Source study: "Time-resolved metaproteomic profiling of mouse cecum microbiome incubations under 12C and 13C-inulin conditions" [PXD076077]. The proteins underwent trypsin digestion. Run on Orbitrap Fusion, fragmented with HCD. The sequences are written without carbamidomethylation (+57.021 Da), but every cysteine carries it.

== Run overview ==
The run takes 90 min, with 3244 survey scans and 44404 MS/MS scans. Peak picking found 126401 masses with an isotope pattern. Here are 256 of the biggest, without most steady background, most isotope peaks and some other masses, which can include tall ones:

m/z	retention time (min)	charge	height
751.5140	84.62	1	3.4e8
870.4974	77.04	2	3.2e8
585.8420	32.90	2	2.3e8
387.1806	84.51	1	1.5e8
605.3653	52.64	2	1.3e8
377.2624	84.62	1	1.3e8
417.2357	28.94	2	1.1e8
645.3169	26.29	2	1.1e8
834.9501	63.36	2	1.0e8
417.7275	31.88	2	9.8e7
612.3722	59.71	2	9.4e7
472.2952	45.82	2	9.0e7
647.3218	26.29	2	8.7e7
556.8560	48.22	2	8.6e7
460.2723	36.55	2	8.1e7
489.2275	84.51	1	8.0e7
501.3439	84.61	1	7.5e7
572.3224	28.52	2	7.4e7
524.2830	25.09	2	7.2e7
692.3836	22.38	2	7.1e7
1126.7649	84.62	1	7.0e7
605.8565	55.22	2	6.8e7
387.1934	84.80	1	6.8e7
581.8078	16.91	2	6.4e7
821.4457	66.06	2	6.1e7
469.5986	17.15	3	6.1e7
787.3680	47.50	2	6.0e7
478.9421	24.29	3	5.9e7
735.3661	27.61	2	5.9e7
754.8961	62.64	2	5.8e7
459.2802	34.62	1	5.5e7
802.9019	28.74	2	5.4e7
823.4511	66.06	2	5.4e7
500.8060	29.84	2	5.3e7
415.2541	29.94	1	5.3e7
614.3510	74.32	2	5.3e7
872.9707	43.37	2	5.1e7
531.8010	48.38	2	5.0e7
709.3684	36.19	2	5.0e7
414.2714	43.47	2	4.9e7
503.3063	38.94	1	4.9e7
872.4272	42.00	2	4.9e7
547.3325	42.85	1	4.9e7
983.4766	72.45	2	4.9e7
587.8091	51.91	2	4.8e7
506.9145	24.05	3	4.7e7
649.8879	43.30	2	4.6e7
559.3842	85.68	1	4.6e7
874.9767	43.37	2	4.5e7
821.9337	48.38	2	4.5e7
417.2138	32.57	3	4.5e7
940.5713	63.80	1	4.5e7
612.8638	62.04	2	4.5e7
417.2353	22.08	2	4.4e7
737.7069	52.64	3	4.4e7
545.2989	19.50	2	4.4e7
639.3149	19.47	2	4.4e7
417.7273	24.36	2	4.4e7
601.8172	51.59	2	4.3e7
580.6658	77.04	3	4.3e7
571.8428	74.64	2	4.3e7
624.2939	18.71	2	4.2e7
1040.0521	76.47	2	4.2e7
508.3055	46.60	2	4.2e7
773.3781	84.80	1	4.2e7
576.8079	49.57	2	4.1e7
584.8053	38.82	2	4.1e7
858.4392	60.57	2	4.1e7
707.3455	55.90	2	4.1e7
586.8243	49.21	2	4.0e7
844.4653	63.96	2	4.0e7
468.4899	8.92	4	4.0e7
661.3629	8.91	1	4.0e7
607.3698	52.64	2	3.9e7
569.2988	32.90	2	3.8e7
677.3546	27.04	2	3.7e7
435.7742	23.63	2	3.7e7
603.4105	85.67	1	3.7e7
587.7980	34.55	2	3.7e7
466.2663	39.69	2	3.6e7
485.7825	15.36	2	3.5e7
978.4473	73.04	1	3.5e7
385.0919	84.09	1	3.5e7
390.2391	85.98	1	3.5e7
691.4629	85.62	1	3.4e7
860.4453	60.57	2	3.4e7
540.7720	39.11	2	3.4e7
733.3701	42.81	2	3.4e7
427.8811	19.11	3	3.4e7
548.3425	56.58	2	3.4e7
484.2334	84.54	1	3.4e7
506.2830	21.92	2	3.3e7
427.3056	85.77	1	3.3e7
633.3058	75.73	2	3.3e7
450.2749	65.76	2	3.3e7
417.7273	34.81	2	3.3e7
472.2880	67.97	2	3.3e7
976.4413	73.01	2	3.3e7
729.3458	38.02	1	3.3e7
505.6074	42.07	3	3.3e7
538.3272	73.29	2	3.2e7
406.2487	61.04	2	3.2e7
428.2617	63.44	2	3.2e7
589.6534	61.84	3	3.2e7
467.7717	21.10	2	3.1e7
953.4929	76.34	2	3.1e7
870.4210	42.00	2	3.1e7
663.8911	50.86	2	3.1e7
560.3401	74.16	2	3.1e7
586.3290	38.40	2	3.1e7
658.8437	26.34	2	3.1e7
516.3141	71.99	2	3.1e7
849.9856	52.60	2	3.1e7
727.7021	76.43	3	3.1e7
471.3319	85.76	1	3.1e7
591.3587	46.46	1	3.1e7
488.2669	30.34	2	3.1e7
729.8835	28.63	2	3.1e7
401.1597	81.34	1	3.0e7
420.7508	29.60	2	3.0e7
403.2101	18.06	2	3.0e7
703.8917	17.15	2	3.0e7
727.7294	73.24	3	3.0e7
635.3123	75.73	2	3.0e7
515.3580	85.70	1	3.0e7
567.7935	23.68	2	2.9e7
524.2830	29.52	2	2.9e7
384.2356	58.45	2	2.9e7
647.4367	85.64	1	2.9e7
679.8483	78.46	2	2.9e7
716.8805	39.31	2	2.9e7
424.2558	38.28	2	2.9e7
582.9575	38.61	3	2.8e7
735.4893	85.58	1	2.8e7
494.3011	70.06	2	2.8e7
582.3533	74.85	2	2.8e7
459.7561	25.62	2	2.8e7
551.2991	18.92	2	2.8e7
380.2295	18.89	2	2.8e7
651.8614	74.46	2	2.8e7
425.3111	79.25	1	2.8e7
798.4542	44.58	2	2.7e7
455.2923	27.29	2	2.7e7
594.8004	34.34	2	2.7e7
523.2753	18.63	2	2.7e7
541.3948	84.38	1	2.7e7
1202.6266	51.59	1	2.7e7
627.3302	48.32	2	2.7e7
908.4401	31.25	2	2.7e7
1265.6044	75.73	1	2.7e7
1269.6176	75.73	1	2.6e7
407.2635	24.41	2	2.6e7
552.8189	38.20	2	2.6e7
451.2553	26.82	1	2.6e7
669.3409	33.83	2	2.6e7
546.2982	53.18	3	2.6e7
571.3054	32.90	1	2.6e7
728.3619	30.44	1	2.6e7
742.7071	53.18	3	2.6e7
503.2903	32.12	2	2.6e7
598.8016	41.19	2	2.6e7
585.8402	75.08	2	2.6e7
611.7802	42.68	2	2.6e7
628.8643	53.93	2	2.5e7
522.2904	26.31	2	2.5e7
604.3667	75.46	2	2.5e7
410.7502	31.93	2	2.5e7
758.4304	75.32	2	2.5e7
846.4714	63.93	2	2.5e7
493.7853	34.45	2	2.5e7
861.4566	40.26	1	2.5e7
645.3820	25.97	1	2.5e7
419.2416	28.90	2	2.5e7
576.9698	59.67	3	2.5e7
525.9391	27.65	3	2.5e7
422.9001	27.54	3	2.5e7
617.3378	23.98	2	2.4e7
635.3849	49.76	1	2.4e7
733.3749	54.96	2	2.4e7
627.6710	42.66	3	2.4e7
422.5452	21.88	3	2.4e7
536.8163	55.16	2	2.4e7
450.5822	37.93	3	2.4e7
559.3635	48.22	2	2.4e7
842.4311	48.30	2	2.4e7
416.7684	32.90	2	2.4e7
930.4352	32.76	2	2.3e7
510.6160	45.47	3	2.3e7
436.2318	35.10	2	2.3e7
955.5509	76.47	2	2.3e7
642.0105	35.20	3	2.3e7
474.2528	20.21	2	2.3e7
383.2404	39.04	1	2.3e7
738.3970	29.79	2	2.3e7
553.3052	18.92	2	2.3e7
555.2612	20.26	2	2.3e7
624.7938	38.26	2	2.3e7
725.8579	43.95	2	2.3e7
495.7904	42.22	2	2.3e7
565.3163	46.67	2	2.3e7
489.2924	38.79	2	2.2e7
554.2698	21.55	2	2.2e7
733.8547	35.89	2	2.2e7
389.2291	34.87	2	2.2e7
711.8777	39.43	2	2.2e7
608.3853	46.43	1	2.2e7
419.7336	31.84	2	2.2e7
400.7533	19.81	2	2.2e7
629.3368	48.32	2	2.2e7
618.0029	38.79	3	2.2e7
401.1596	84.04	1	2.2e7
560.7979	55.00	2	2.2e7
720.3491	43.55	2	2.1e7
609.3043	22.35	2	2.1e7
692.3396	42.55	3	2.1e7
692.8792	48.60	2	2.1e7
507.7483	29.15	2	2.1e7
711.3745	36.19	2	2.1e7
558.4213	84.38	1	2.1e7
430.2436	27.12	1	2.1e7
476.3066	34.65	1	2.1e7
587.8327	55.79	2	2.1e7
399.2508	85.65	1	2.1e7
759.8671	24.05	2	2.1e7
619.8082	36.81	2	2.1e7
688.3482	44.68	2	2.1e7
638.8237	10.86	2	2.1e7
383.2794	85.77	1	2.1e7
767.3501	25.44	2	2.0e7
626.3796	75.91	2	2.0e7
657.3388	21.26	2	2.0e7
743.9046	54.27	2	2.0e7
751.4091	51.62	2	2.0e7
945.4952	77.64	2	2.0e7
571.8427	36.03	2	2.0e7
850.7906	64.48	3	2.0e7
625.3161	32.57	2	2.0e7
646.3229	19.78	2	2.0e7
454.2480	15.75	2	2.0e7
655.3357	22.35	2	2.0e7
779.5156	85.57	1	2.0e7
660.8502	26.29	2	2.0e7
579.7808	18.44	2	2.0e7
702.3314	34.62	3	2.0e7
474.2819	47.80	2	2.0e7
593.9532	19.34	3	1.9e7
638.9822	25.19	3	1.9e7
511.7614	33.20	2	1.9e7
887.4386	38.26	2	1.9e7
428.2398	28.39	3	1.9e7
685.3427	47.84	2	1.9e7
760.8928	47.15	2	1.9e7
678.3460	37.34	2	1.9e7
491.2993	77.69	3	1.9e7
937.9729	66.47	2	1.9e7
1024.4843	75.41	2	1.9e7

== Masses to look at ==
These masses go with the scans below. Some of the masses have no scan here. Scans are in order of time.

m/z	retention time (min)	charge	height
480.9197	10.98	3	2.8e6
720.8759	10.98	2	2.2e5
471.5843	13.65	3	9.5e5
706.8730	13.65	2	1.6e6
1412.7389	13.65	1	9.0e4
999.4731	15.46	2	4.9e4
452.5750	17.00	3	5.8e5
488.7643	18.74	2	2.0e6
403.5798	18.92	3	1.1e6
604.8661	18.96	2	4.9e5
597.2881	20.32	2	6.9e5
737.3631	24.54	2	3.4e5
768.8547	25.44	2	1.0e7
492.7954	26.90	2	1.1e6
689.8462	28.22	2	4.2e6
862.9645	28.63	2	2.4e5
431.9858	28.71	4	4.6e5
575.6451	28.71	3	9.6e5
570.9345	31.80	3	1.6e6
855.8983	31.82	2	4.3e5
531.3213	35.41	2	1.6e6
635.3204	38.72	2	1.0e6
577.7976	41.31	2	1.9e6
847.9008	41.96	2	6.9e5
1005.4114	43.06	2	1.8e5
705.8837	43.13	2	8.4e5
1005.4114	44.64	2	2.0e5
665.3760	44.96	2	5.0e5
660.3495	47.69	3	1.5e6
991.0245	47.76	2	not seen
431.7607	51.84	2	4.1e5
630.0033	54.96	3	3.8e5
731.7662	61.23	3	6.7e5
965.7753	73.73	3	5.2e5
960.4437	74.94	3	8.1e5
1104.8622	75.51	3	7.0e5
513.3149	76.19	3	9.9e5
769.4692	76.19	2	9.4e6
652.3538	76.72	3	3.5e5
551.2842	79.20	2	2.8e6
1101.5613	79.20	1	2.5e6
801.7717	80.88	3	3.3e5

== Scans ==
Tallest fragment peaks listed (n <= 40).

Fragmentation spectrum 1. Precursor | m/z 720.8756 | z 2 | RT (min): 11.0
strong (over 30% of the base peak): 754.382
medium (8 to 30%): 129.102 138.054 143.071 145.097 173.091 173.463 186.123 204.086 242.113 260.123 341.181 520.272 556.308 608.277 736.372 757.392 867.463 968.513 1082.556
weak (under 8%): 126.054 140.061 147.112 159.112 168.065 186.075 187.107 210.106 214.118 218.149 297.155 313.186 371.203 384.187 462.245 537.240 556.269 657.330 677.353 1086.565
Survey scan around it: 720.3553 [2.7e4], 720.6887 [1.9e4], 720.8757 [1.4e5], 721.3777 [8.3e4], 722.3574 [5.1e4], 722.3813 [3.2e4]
Best hit: TASVNTIPHSSGAAK
Match confidence: 99%
Other contenders: n/a
Assignments: 129.102 y1-H2O+ | 145.097 a2+ | 147.112 y1+ | 159.112 SV-CO internal | 173.091 b2+ | 186.123 VN-CO internal | 187.107 SV internal | 214.118 VN internal | 218.149 y2+ | 242.113 b3-H2O+ | 260.123 b3+ | 341.181 b4-H2O+ | 520.272 y6+ | 537.240 PHSSGA internal | 556.269 b6-H2O+ | 657.330 y7+ | 736.372 y8-H2O+ | 754.382 y8+ | 867.463 y9+ | 968.513 y10+ | 1082.556 y11+

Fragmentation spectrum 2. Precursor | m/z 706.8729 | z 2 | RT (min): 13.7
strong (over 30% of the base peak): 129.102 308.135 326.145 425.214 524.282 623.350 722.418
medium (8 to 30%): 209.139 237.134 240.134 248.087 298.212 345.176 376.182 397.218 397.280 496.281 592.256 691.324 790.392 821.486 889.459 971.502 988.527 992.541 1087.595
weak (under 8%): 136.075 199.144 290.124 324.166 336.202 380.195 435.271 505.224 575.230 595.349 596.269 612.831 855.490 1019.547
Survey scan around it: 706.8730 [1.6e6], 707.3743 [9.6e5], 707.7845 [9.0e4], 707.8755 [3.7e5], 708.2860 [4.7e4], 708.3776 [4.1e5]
Best hit: TSHVVVVVSEKND
Match confidence: 99%
Other contenders: n/a
Assignments: 199.144 VV internal | 209.139 HV-CO internal | 237.134 HV internal | 248.087 y2+ | 298.212 VVV internal | 308.135 b3-H2O+ | 324.166 SHV internal | 326.145 b3+ | 336.202 HVV internal | 345.176 SEK internal | 376.182 y3+ | 397.218 a4+ | 397.280 VVVV internal | 425.214 b4+ | 435.271 HVVV internal | 505.224 y4+ | 524.282 b5+ | 575.230 y5-NH3+ | 592.256 y5+ | 612.831 y11++ | 623.350 b6+ | 691.324 y6+ | 722.418 b7+ | 790.392 y7+ | 821.486 b8+ | 889.459 y8+ | 971.502 y9-NH3+ | 988.527 y9+ | 1019.547 b10-H2O+ | 1087.595 y10+

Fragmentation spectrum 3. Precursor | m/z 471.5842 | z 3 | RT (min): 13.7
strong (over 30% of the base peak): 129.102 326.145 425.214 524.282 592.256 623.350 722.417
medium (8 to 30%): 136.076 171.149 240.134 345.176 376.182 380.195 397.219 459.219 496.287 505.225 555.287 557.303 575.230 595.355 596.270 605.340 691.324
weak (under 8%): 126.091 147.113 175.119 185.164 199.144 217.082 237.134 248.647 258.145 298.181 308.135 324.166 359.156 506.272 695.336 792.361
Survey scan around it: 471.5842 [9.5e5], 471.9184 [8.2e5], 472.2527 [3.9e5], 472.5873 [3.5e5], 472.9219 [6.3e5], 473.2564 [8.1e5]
The same neutral mass as scan 2, in a different charge state and at about the same time. Shared peaks include that scan's b4+, b5+, b6+, b7+, y3+, y4+, y5+ and y6+.
Best hit: TSHVVVVVSEKND
Match confidence: 99%
Other contenders: n/a
Assignments: 171.149 VV-CO internal | 199.144 VV internal | 217.082 SE internal | 237.134 HV internal | 240.134 EK-H2O internal | 258.145 EK internal | 308.135 b3-H2O+ | 324.166 SHV internal | 326.145 b3+ | 345.176 SEK internal | 359.156 y3-NH3+ | 376.182 y3+ | 397.219 a4+ | 425.214 b4+ | 459.219 SEKN internal | 496.287 a5+ | 505.225 y4+ | 506.272 b5-H2O+ | 524.282 b5+ | 575.230 y5-NH3+ | 592.256 y5+ | 595.355 a6+ | 605.340 b6-H2O+ | 623.350 b6+ | 691.324 y6+ | 722.417 b7+

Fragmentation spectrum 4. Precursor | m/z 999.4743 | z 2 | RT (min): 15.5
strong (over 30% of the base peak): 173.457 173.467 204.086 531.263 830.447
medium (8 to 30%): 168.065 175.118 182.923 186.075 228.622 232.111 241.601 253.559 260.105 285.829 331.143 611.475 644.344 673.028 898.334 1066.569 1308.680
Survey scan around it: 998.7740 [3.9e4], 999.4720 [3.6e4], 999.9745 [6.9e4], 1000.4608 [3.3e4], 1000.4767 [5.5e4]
Best hit: CVAACQNQHVSVIGANNR
Match confidence: 90%
Other contenders: n/a
Assignments: 175.118 y1+ | 232.111 a2+ | 260.105 b2+ | 331.143 b3+ | 531.263 y5+ | 644.344 y6+ | 830.447 y8+ | 1066.569 y10+ | 1308.680 y12+

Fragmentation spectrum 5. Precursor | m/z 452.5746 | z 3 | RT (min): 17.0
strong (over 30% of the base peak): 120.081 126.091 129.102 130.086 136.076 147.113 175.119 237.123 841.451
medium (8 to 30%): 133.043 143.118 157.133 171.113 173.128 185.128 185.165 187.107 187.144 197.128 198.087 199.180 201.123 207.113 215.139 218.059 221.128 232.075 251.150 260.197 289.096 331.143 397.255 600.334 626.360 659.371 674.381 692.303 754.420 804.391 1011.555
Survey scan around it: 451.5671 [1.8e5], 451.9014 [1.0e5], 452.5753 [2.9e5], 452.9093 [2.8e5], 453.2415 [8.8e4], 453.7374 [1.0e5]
Best hit: IACGISGATQHLK
Match confidence: 99%
Other contenders: n/a
Assignments: 129.102 y1-H2O+ | 130.086 y1-NH3+ | 133.043 C(cam) immonium | 147.113 y1+ | 157.133 a2+ | 185.128 b2+ | 260.197 y2+ | 289.096 ACG internal | 331.143 CGI internal | 397.255 y3+ | 626.360 y5+ | 754.420 y7+ | 841.451 y8+ | 1011.555 y10+

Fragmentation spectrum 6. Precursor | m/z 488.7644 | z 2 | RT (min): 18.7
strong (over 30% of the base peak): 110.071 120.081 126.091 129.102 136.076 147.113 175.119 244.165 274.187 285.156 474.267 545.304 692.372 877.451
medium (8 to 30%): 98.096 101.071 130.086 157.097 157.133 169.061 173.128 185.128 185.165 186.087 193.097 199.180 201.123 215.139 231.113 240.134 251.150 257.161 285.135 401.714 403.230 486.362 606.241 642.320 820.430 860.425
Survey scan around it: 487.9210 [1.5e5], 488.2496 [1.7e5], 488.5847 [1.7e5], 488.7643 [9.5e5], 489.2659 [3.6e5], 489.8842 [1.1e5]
Best hit: VGQFAAEVR
Match confidence: 99%
Other contenders: n/a
Assignments: 101.071 Q immonium | 120.081 F immonium | 129.102 a2+ | 157.097 b2+ | 175.119 y1+ | 186.087 GQ internal | 257.161 a3+ | 274.187 y2+ | 285.156 b3+ | 401.714 y7-H2O++ | 403.230 y3+ | 474.267 y4+ | 545.304 y5+ | 692.372 y6+ | 820.430 y7+ | 860.425 y8-NH3+ | 877.451 y8+

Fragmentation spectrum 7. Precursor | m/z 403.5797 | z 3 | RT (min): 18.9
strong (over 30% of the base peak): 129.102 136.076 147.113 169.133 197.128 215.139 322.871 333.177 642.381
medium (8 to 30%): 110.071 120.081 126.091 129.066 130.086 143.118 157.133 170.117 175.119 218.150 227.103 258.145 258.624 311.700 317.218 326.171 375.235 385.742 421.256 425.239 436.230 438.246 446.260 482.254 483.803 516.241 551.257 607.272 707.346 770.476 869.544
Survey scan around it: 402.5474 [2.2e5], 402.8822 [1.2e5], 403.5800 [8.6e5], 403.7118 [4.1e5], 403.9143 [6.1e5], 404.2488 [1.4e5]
Best hit: EIPVKPEVVAK
Match confidence: 99%
Other contenders: n/a
Assignments: 129.102 y1-H2O+ | 130.086 y1-NH3+ | 147.113 y1+ | 215.139 a2+ | 218.150 y2+ | 317.218 y3+ | 322.871 y9+++ | 326.171 PEV internal | 385.742 y7++ | 425.239 PEVV internal | 438.246 b8-NH3++ | 483.803 y9++ | 642.381 y6+ | 770.476 y7+ | 869.544 y8+

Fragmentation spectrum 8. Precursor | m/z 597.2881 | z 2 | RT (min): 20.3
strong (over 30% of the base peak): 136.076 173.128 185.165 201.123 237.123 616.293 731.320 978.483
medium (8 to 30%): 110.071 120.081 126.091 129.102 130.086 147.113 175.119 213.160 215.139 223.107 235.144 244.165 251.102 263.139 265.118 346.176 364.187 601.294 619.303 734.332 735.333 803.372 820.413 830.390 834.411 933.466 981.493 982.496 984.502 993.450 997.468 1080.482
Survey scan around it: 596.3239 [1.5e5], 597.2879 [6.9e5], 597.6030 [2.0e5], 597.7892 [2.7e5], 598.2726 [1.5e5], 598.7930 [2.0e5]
Best hit: LSYVDPDQEK
Match confidence: 99%
Other contenders: n/a
Assignments: 129.102 y1-H2O+ | 130.086 y1-NH3+ | 136.076 Y immonium | 147.113 y1+ | 173.128 a2+ | 201.123 b2+ | 223.107 SY-CO internal | 235.144 YV-CO internal | 251.102 SY internal | 263.139 YV internal | 346.176 b3-H2O+ | 364.187 b3+ | 616.293 y5+ | 731.320 y6+ | 830.390 y7+ | 993.450 y8+ | 1080.482 y9+

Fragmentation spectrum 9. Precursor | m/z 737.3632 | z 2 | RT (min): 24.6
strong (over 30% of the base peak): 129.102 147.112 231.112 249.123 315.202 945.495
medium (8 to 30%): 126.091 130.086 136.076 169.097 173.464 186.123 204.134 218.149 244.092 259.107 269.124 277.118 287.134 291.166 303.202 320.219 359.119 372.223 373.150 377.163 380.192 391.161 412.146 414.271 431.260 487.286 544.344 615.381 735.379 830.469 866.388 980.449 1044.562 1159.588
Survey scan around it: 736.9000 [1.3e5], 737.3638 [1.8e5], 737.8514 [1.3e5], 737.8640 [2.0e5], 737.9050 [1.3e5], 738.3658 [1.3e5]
Best hit: AN[+0.9840]GADVDNTAIQGVK
Match confidence: 98%
Other contenders: n/a
Assignments: 129.102 y1-H2O+ | 130.086 y1-NH3+ | 147.112 y1+ | 244.092 b3+ | 269.124 NTA-H2O internal | 287.134 NTA internal | 303.202 y3+ | 359.119 N[+0.9840]GAD internal | 412.146 b5-H2O+ | 431.260 y4+ | 544.344 y5+ | 615.381 y6+ | 830.469 y8+ | 945.495 y9+ | 1044.562 y10+ | 1159.588 y11+

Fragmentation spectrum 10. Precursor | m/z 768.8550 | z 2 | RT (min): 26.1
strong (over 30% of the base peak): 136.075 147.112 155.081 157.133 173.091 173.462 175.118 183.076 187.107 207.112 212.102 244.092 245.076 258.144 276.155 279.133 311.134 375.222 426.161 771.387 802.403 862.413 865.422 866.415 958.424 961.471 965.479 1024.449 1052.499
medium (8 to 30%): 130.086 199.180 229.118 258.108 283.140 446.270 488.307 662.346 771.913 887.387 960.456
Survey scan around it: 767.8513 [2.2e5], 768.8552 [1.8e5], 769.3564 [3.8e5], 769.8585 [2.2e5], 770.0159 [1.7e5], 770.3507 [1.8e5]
Best hit: unknown

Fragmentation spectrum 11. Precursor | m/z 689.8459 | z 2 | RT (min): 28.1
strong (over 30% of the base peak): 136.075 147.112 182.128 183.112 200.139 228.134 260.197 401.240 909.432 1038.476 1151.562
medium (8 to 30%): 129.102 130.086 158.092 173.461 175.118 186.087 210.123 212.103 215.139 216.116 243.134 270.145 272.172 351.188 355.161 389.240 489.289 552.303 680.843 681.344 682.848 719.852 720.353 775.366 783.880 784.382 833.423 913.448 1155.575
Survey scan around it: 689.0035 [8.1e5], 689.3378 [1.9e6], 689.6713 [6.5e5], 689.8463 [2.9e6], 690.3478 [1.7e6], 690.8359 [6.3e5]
Best hit: QVLENNEYELK
Match confidence: 99%
Other contenders: n/a
Assignments: 129.102 y1-H2O+ | 130.086 y1-NH3+ | 136.075 Y immonium | 147.112 y1+ | 200.139 a2+ | 210.123 b2-H2O+ | 215.139 LE-CO internal | 228.134 b2+ | 243.134 LE internal | 260.197 y2+ | 389.240 y3+ | 552.303 y4+ | 680.843 prec-H2O++ | 681.344 y5+ | 909.432 y7+ | 1038.476 y8+ | 1151.562 y9+

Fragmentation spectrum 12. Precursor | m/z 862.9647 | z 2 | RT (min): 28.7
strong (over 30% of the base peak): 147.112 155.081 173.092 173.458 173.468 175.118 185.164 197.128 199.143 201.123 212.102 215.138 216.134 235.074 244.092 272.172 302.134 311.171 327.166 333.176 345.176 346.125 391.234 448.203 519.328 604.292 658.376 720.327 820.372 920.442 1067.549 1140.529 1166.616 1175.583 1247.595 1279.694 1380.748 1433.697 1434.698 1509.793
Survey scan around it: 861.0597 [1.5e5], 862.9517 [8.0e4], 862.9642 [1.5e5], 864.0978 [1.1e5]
Best hit: SKETIVGFQTDKPFK
Match confidence: 99%
Other contenders: n/a
Assignments: 147.112 y1+ | 216.134 b2+ | 327.166 b3-H2O+ | 345.176 b3+ | 391.234 y3+ | 519.328 y4+ | 658.376 b6+ | 1067.549 y9+ | 1166.616 y10+ | 1279.694 y11+ | 1380.748 y12+ | 1509.793 y13+

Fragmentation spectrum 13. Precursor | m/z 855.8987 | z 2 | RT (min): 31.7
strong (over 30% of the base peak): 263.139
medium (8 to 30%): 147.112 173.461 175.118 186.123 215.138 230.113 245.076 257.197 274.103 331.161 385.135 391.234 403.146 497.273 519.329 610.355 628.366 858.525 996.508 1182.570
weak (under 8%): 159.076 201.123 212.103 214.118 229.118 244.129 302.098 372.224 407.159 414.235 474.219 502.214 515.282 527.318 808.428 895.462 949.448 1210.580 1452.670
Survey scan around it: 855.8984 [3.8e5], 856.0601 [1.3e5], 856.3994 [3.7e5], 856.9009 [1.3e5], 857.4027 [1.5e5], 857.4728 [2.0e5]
Best hit: TGDEVELM[+15.9949]ADDKKPF
Match confidence: 99%
Other contenders: n/a
Assignments: 159.076 b2+ | 201.123 EV-CO internal | 229.118 EV internal | 244.129 DK internal | 245.076 DE internal | 257.197 KK internal | 263.139 y2+ | 274.103 b3+ | 302.098 GDE internal | 372.224 DKK internal | 385.135 b4-H2O+ | 391.234 y3+ | 403.146 b4+ | 474.219 a5+ | 502.214 b5+ | 519.329 y4+ | 949.448 y8-H2O+

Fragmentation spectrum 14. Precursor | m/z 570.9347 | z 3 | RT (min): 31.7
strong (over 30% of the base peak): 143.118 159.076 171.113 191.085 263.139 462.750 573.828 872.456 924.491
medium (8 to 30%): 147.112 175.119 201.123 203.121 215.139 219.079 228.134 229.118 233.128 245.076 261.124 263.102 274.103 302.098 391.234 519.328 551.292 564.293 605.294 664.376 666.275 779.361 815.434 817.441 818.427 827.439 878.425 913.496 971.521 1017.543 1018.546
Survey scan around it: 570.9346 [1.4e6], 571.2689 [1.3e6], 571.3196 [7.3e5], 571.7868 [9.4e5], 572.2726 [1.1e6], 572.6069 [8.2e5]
Same neutral mass as scan 13, in a different charge state and at about the same time. Shared peaks include that scan's b2+, b3+, y2+, y3+ and y4+.
Best hit: TGDEVELM[+15.9949]ADDKKPF
Match confidence: 90%
Other contenders: n/a
Assignments: 159.076 b2+ | 263.139 y2+ | 274.103 b3+ | 391.234 y3+ | 519.328 y4+ | 605.294 y10++

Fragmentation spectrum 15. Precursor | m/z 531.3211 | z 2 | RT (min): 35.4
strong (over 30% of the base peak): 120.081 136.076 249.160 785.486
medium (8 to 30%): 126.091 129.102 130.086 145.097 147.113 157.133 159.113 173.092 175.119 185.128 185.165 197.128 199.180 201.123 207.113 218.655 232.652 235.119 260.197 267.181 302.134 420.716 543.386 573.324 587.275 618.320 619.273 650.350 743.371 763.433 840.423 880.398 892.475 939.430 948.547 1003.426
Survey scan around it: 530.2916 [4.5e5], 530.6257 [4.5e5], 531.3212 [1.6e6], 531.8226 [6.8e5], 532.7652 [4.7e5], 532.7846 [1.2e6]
Best hit: LYNQGLILK
Match confidence: 99%
Other contenders: n/a
Assignments: 129.102 y1-H2O+ | 130.086 y1-NH3+ | 136.076 Y immonium | 147.113 y1+ | 249.160 a2+ | 260.197 y2+ | 543.386 y5+ | 785.486 y7+ | 948.547 y8+

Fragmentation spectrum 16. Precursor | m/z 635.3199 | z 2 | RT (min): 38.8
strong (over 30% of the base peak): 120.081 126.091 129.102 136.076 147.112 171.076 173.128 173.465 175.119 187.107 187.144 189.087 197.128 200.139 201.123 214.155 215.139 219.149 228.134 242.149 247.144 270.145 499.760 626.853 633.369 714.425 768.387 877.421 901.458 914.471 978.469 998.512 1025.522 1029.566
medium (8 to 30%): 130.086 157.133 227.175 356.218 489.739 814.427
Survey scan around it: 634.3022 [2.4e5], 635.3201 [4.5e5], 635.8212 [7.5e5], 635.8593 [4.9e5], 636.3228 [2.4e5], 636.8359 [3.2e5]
Best hit: DGVPSIINPDDK
Match confidence: 90%
Other contenders: n/a
Assignments: 129.102 y1-H2O+ | 130.086 y1-NH3+ | 147.112 y1+ | 499.760 y9++ | 814.427 y7+ | 901.458 y8+ | 998.512 y9+

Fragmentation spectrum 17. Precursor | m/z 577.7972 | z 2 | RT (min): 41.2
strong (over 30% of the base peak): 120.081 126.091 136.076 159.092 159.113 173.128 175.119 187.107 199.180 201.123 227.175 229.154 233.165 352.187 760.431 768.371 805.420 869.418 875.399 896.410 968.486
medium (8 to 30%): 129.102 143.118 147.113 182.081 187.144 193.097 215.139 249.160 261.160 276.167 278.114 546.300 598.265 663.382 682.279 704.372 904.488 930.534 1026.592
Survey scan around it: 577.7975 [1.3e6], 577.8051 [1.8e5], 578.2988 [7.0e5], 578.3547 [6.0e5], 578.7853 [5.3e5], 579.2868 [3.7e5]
Best hit: SVVTGIEM[+15.9949]FR
Match confidence: 99%
Other contenders: n/a
Assignments: 120.081 F immonium | 159.113 a2+ | 175.119 y1+ | 187.107 b2+ | 598.265 y4+ | 704.372 y6-CH4SO+ | 768.371 y6+ | 805.420 y7-CH4SO+ | 869.418 y7+ | 904.488 y8-CH4SO+ | 968.486 y8+

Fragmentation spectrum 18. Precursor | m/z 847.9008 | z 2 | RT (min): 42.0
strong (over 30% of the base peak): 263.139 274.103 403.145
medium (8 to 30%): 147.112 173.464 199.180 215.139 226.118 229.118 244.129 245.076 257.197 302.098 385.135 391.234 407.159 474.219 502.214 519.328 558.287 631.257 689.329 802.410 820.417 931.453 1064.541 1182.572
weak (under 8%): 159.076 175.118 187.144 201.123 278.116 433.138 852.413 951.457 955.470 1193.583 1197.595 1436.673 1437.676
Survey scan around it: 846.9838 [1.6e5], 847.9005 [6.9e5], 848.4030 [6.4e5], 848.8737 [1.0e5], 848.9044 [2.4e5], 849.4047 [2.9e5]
Compared with scan 14, this peptide measures about 16.00 Da lighter. The peaks in common include scan 14's b2+, b3+, y2+, y3+ and y4+.
Best hit: TGDEVELMADDKKPF
Match confidence: 99%
Other contenders: n/a
Assignments: 159.076 b2+ | 201.123 EV-CO internal | 229.118 EV internal | 244.129 DK internal | 245.076 DE internal | 257.197 KK internal | 263.139 y2+ | 274.103 b3+ | 302.098 GDE internal | 385.135 b4-H2O+ | 391.234 y3+ | 403.145 b4+ | 433.138 MADD internal | 474.219 a5+ | 502.214 b5+ | 519.328 y4+ | 631.257 b6+ | 802.410 y7-H2O+ | 820.417 y7+ | 951.457 y8+ | 1064.541 y9+ | 1193.583 y10+

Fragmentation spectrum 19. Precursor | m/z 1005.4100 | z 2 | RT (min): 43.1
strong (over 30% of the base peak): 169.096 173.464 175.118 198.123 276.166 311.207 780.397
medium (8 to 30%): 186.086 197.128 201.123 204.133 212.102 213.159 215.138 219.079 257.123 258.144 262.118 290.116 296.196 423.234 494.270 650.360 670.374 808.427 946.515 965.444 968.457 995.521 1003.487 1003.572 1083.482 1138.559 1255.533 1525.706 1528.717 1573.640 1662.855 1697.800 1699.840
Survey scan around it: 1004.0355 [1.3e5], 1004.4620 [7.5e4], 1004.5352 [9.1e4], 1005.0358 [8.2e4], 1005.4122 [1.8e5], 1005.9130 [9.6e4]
Best hit: SMAFGNM[+15.9949]GDDCGTGVAFTR
Match confidence: 99%
Other contenders: n/a
Assignments: 175.118 y1+ | 219.079 b2+ | 258.144 TGV internal | 262.118 a3+ | 276.166 y2+ | 290.116 b3+ | 423.234 y3+ | 494.270 y4+ | 650.360 y6+ | 808.427 y8+ | 968.457 y9+ | 1083.482 y10+ | 1255.533 y12+ | 1573.640 y15+

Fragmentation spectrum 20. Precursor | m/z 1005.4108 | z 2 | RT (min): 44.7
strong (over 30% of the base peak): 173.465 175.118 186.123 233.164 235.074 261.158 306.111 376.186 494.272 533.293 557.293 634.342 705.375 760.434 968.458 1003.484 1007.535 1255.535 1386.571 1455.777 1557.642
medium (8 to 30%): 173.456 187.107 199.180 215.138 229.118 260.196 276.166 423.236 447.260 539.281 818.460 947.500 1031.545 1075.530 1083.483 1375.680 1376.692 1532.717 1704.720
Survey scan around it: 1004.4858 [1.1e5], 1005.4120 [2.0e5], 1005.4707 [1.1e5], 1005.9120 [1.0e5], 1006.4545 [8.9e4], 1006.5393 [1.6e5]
The same precursor as scan 19, but 2 min later. A modification may sit on another residue here, which would move the fragments between the two sites. Recurring here: that scan's y1+, y2+, y3+, y4+, y9+, y10+ and y12+.
Best hit: SM[+15.9949]AFGNMGDDCGTGVAFTR
Match confidence: 99%
Other contenders: n/a
Assignments: 175.118 y1+ | 235.074 b2+ | 276.166 y2+ | 306.111 b3+ | 423.236 y3+ | 494.272 y4+ | 968.458 y9+ | 1083.483 y10+ | 1255.535 y12+ | 1386.571 y13+ | 1557.642 y15+ | 1704.720 y16+

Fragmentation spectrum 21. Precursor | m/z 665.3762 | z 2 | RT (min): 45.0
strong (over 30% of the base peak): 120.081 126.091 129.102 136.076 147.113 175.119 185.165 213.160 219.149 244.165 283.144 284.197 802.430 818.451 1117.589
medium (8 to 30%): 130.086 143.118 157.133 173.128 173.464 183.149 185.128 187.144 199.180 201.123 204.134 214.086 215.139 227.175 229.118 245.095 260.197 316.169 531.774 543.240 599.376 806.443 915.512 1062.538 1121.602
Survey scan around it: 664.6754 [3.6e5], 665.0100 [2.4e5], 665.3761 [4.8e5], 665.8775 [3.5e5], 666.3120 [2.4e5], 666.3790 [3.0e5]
Best hit: VIAMLPTNTEIK
Match confidence: 99%
Other contenders: n/a
Assignments: 129.102 y1-H2O+ | 130.086 y1-NH3+ | 147.113 y1+ | 185.165 a2+ | 213.160 b2+ | 260.197 y2+ | 284.197 b3+ | 316.169 IAM internal | 543.240 PTNTE internal | 802.430 y7+ | 915.512 y8+ | 1117.589 y10+

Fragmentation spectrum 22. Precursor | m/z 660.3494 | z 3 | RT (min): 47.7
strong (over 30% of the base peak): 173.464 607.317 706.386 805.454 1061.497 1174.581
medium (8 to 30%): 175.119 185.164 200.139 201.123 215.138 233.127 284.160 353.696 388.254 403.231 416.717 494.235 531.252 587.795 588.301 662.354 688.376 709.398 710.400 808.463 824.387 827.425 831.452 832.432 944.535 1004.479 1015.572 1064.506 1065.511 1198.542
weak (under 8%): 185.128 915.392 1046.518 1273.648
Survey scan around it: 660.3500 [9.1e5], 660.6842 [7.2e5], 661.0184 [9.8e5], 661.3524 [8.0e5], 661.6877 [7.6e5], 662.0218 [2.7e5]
Best hit: HGIDALVVIGGDGSYHGALK
Match confidence: 90%
Other contenders: n/a
Assignments: 185.128 AL internal | 353.696 b7++ | 388.254 y4+ | 403.231 b8++ | 416.717 y8++ | 494.235 b5+ | 531.252 y11++ | 587.795 y12++ | 588.301 y12++ M+1 | 607.317 b6+ | 688.376 y6+ | 706.386 b7+ | 805.454 b8+ | 827.425 y17-H2O++ | 832.432 y8+ | 1004.479 y10+ | 1061.497 y11+ | 1174.581 y12+ | 1273.648 y13+

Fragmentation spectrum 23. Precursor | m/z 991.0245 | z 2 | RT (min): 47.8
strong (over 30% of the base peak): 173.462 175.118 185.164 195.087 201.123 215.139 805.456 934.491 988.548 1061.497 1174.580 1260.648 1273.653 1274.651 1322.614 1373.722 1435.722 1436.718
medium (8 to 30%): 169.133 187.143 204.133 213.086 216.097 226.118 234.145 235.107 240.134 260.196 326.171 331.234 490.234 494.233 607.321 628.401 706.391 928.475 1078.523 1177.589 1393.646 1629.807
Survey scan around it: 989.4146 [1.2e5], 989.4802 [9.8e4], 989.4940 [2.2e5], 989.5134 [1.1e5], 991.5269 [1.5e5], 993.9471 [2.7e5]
Best hit: HGIDALVVIGGDGSYHGALK at M+2
Match confidence: 90%
Other contenders: n/a
Assignments: 195.087 b2+ | 260.196 y2+ | 331.234 y3+ | 494.233 b5+ | 607.321 b6+ | 706.391 b7+ | 805.456 b8+ | 1061.497 y11+ | 1174.580 y12+ | 1273.653 y13+ | 1274.651 y13+ M+1 | 1436.718 b15-H2O+

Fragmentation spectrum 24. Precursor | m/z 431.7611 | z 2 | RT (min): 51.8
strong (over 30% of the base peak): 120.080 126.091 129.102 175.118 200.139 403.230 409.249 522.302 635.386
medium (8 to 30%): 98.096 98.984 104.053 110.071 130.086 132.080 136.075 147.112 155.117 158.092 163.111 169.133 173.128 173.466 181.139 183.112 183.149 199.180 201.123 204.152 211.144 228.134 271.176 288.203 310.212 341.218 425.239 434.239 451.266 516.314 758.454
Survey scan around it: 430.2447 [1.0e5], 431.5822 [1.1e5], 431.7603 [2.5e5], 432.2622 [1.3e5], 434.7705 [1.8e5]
Best hit: NLLAYLR
Match confidence: 35%
Other contenders: NILAYLR (35%); QVLAYIR (10%)
Assignments, assuming the first: 136.075 Y immonium | 158.092 y1-NH3+ | 175.118 y1+ | 200.139 a2+ | 228.134 b2+ | 271.176 y2-NH3+ | 288.203 y2+ | 341.218 b3+ | 434.239 y3-NH3+ | 451.266 y3+ | 522.302 y4+ | 635.386 y5+

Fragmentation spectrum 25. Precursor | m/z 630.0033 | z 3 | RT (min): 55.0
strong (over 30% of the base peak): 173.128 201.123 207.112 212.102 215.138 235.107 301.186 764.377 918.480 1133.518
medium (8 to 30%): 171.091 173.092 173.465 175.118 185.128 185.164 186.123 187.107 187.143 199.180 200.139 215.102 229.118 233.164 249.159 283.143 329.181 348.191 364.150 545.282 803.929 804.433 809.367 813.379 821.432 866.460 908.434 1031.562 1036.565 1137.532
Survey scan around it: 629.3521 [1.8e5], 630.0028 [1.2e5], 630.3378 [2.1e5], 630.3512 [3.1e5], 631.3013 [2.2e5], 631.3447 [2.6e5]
Best hit: ATGVIEGASALPYIHNFK
Match confidence: 90%
Other contenders: n/a
Assignments: 173.092 b2+ | 212.102 b3-H2O+ | 301.186 a4+ | 329.181 b4+ | 545.282 y4+ | 821.432 y6+ | 918.480 y7+ | 1031.562 y8+

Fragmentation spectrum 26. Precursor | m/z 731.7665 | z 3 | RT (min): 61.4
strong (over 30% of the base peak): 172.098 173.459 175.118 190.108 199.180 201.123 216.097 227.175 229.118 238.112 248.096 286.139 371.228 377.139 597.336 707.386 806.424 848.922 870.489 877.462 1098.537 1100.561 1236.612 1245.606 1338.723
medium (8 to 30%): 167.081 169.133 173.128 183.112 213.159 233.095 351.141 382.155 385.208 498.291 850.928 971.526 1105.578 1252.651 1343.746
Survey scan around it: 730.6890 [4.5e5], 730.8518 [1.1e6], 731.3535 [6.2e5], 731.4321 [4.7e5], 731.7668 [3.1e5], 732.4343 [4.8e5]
Best hit: IGDIVLIKPGSQVPVDGEIIK at M+3
Match confidence: 60%
Other contenders: n/a
Assignments: 286.139 b3+ | 498.291 b5+ | 870.489 y8+ | 1338.723 y13+

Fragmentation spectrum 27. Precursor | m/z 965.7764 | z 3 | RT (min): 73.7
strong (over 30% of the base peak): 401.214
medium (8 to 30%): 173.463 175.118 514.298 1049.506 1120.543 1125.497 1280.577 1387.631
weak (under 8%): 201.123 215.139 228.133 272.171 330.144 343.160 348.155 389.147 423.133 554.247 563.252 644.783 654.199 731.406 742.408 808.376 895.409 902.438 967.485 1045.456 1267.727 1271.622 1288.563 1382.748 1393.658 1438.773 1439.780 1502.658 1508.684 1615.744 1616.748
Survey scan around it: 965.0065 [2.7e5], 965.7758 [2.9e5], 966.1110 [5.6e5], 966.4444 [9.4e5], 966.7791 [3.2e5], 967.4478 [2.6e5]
Best hit: HLPGM[+15.9949]SQQTEYVDLCAFCDLIPER
Match confidence: 98%
Other contenders: n/a
Assignments: 175.118 y1+ | 389.147 DLC internal | 401.214 y3+ | 423.133 FCD internal | 514.298 y4+ | 554.247 b10-H2O++ | 563.252 b10++ | 644.783 b11++ | 742.408 y6+ | 808.376 b14++ | 895.409 b8+ | 902.438 y7+ | 1049.506 y8+ | 1120.543 y9+ | 1125.497 b10+ | 1280.577 y10+ | 1288.563 b11+ | 1387.631 b12+ | 1393.658 y11+ | 1502.658 b13+ | 1508.684 y12+ | 1615.744 b14+ | 1616.748 b14+ M+1

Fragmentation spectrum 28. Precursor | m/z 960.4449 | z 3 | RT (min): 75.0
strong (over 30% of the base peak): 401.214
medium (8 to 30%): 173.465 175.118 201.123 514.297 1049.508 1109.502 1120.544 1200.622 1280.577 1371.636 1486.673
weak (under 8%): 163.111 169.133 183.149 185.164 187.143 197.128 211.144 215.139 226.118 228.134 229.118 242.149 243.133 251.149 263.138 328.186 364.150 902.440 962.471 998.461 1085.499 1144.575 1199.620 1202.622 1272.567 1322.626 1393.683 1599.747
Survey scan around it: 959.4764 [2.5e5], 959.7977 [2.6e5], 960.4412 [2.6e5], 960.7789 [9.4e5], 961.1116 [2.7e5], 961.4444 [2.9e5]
Relative to scan 27, this peptide measures about 15.99 Da lighter. Recurring here: that scan's y1+, y3+, y4+, y7+, y8+, y9+ and y10+. Moved by the same mass: that scan's b10+ to 1109.502, b11+ to 1272.567, b12+ to 1371.636, b13+ to 1486.673, b14+ to 1599.747.
Best hit: HLPGMSQQTEYVDLCAFCDLIPER
Match confidence: 99%
Other contenders: n/a
Assignments: 175.118 y1+ | 183.149 LP-CO internal | 201.123 DL-CO internal | 211.144 LP internal | 229.118 DL internal | 251.149 b2+ | 263.138 YV internal | 328.186 VDL internal | 401.214 y3+ | 514.297 y4+ | 902.440 y7+ | 1049.508 y8+ | 1109.502 b10+ | 1120.544 y9+ | 1272.567 b11+ | 1280.577 y10+ | 1371.636 b12+ | 1486.673 b13+ | 1599.747 b14+

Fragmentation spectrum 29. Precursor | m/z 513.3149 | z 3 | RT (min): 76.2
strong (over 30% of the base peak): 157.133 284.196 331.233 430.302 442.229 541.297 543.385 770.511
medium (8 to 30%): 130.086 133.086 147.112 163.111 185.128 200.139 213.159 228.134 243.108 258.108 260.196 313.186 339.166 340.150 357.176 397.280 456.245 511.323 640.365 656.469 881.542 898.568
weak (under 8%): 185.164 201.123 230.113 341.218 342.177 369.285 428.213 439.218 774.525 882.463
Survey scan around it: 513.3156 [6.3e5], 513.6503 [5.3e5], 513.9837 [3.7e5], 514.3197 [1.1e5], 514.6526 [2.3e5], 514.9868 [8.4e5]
Best hit: AIQEVVQNIIVAIK
Match confidence: 99%
Other contenders: n/a
Assignments: 130.086 y1-NH3+ | 147.112 y1+ | 157.133 a2+ | 185.128 b2+ | 185.164 IV-CO internal | 200.139 VQ-CO internal | 213.159 IV internal | 228.134 VQ internal | 230.113 QE-CO internal | 243.108 QN internal | 258.108 QE internal | 260.196 y2+ | 284.196 IVA internal | 313.186 b3+ | 331.233 y3+ | 339.166 QEV-H2O internal | 341.218 NII internal | 342.177 VQN internal | 357.176 QEV internal | 397.280 IIVA internal | 430.302 y4+ | 442.229 b4+ | 456.245 QEVV internal | 541.297 b5+ | 543.385 y5+ | 640.365 b6+ | 656.469 y6+ | 770.511 y7+ | 881.542 y8-NH3+ | 882.463 b8+ | 898.568 y8+

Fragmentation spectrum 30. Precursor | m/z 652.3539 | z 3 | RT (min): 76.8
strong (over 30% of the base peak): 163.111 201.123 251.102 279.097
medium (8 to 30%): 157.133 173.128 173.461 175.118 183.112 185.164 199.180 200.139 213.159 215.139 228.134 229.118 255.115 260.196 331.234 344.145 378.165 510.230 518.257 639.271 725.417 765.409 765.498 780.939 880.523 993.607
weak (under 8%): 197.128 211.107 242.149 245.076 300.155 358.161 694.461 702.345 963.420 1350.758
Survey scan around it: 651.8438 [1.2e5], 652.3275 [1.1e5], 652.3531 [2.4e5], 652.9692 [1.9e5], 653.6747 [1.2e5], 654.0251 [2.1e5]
Best hit: DYVQVEDLIDAHILALK
Match confidence: 99%
Other contenders: n/a
Assignments: 200.139 VQ-CO internal | 201.123 VE-CO internal | 211.107 VE-H2O internal | 228.134 VQ internal | 229.118 VE internal | 245.076 ED internal | 251.102 a2+ | 260.196 y2+ | 279.097 b2+ | 300.155 IDA internal | 331.234 y3+ | 344.145 VED internal | 358.161 EDL internal | 378.165 b3+ | 694.461 y6+ | 725.417 y13++ | 765.498 y7+ | 780.939 y14-NH3++ | 880.523 y8+ | 993.607 y9+ | 1350.758 y12+

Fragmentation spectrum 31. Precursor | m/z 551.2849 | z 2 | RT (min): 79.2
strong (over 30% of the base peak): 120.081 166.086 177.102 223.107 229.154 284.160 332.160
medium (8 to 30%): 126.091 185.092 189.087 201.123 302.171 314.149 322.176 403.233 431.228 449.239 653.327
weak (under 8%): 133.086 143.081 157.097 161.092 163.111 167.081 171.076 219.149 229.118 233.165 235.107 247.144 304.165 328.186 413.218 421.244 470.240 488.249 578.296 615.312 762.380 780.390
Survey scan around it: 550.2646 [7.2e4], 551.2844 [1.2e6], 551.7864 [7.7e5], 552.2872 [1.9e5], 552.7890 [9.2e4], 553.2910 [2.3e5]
Best hit: STIFPSFVGF
Match confidence: 99%
Other contenders: n/a
Assignments: 120.081 F immonium | 157.097 VG internal | 161.092 a2+ | 166.086 y1+ | 167.081 PS-H2O internal | 171.076 b2-H2O+ | 185.092 PS internal | 189.087 b2+ | 219.149 FV-CO internal | 223.107 y2+ | 235.107 SF internal | 247.144 FV internal | 284.160 b3-H2O+ | 302.171 b3+ | 304.165 y3-H2O+ | 314.149 FPS-H2O internal | 322.176 y3+ | 332.160 FPS internal | 421.244 a4+ | 431.228 b4-H2O+ | 449.239 b4+ | 488.249 PSFVG internal | 615.312 b6-H2O+ | 653.327 y6+ | 762.380 b7-H2O+ | 780.390 b7+

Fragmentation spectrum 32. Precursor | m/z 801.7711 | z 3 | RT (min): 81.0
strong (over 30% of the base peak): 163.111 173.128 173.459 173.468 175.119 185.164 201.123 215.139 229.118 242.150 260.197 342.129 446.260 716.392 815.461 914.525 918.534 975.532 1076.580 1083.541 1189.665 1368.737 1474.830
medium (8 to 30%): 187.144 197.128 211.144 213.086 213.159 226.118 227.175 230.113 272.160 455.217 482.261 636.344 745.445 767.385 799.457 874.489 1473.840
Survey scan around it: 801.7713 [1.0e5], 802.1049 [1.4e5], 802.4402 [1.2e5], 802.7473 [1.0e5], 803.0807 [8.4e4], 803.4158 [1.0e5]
Best hit: SALQNASSVAATILTTESLVADIK
Match confidence: 90%
Other contenders: n/a
Assignments: 242.150 VAA internal | 260.197 y2+ | 272.160 b3+ | 446.260 y4+ | 745.445 y7+ | 874.489 y8+ | 975.532 y9+ | 1076.580 y10+ | 1083.541 b12-H2O+ | 1189.665 y11+ | 1474.830 y14+

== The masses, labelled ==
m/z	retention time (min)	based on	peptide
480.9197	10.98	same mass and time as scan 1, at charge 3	TASVNTIPHSSGAAK
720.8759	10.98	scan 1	TASVNTIPHSSGAAK
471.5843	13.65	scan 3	TSHVVVVVSEKND
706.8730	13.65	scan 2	TSHVVVVVSEKND
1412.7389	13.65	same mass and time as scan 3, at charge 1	TSHVVVVVSEKND
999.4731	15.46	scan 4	CVAACQNQHVSVIGANNR
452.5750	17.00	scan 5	IACGISGATQHLK
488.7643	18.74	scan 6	VGQFAAEVR
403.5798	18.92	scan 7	EIPVKPEVVAK
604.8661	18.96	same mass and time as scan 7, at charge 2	EIPVKPEVVAK
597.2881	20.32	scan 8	LSYVDPDQEK
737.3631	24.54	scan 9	AN[+0.9840]GADVDNTAIQGVK
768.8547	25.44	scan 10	not assigned
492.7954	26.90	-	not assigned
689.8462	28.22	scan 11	QVLENNEYELK
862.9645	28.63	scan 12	SKETIVGFQTDKPFK
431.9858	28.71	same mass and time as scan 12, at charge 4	SKETIVGFQTDKPFK
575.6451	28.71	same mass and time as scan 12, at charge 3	SKETIVGFQTDKPFK
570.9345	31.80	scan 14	TGDEVELM[+15.9949]ADDKKPF
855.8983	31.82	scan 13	TGDEVELM[+15.9949]ADDKKPF
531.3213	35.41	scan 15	LYNQGLILK
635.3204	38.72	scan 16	DGVPSIINPDDK
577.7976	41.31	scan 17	SVVTGIEM[+15.9949]FR
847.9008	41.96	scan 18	TGDEVELMADDKKPF
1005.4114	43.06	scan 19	SMAFGNM[+15.9949]GDDCGTGVAFTR
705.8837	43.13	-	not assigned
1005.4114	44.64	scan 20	SM[+15.9949]AFGNMGDDCGTGVAFTR
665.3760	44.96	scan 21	VIAMLPTNTEIK
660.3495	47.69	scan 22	HGIDALVVIGGDGSYHGALK
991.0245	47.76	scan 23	HGIDALVVIGGDGSYHGALK at M+2
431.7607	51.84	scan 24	NLLAYLR (only a guess)
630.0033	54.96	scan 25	ATGVIEGASALPYIHNFK
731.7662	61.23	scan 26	IGDIVLIKPGSQVPVDGEIIK at M+3 (uncertain)
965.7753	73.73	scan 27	HLPGM[+15.9949]SQQTEYVDLCAFCDLIPER
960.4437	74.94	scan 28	HLPGMSQQTEYVDLCAFCDLIPER
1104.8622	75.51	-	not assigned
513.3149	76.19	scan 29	AIQEVVQNIIVAIK
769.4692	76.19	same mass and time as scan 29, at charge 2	AIQEVVQNIIVAIK
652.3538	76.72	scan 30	DYVQVEDLIDAHILALK
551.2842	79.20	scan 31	STIFPSFVGF
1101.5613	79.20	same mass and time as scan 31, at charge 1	STIFPSFVGF
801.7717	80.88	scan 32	SALQNASSVAATILTTESLVADIK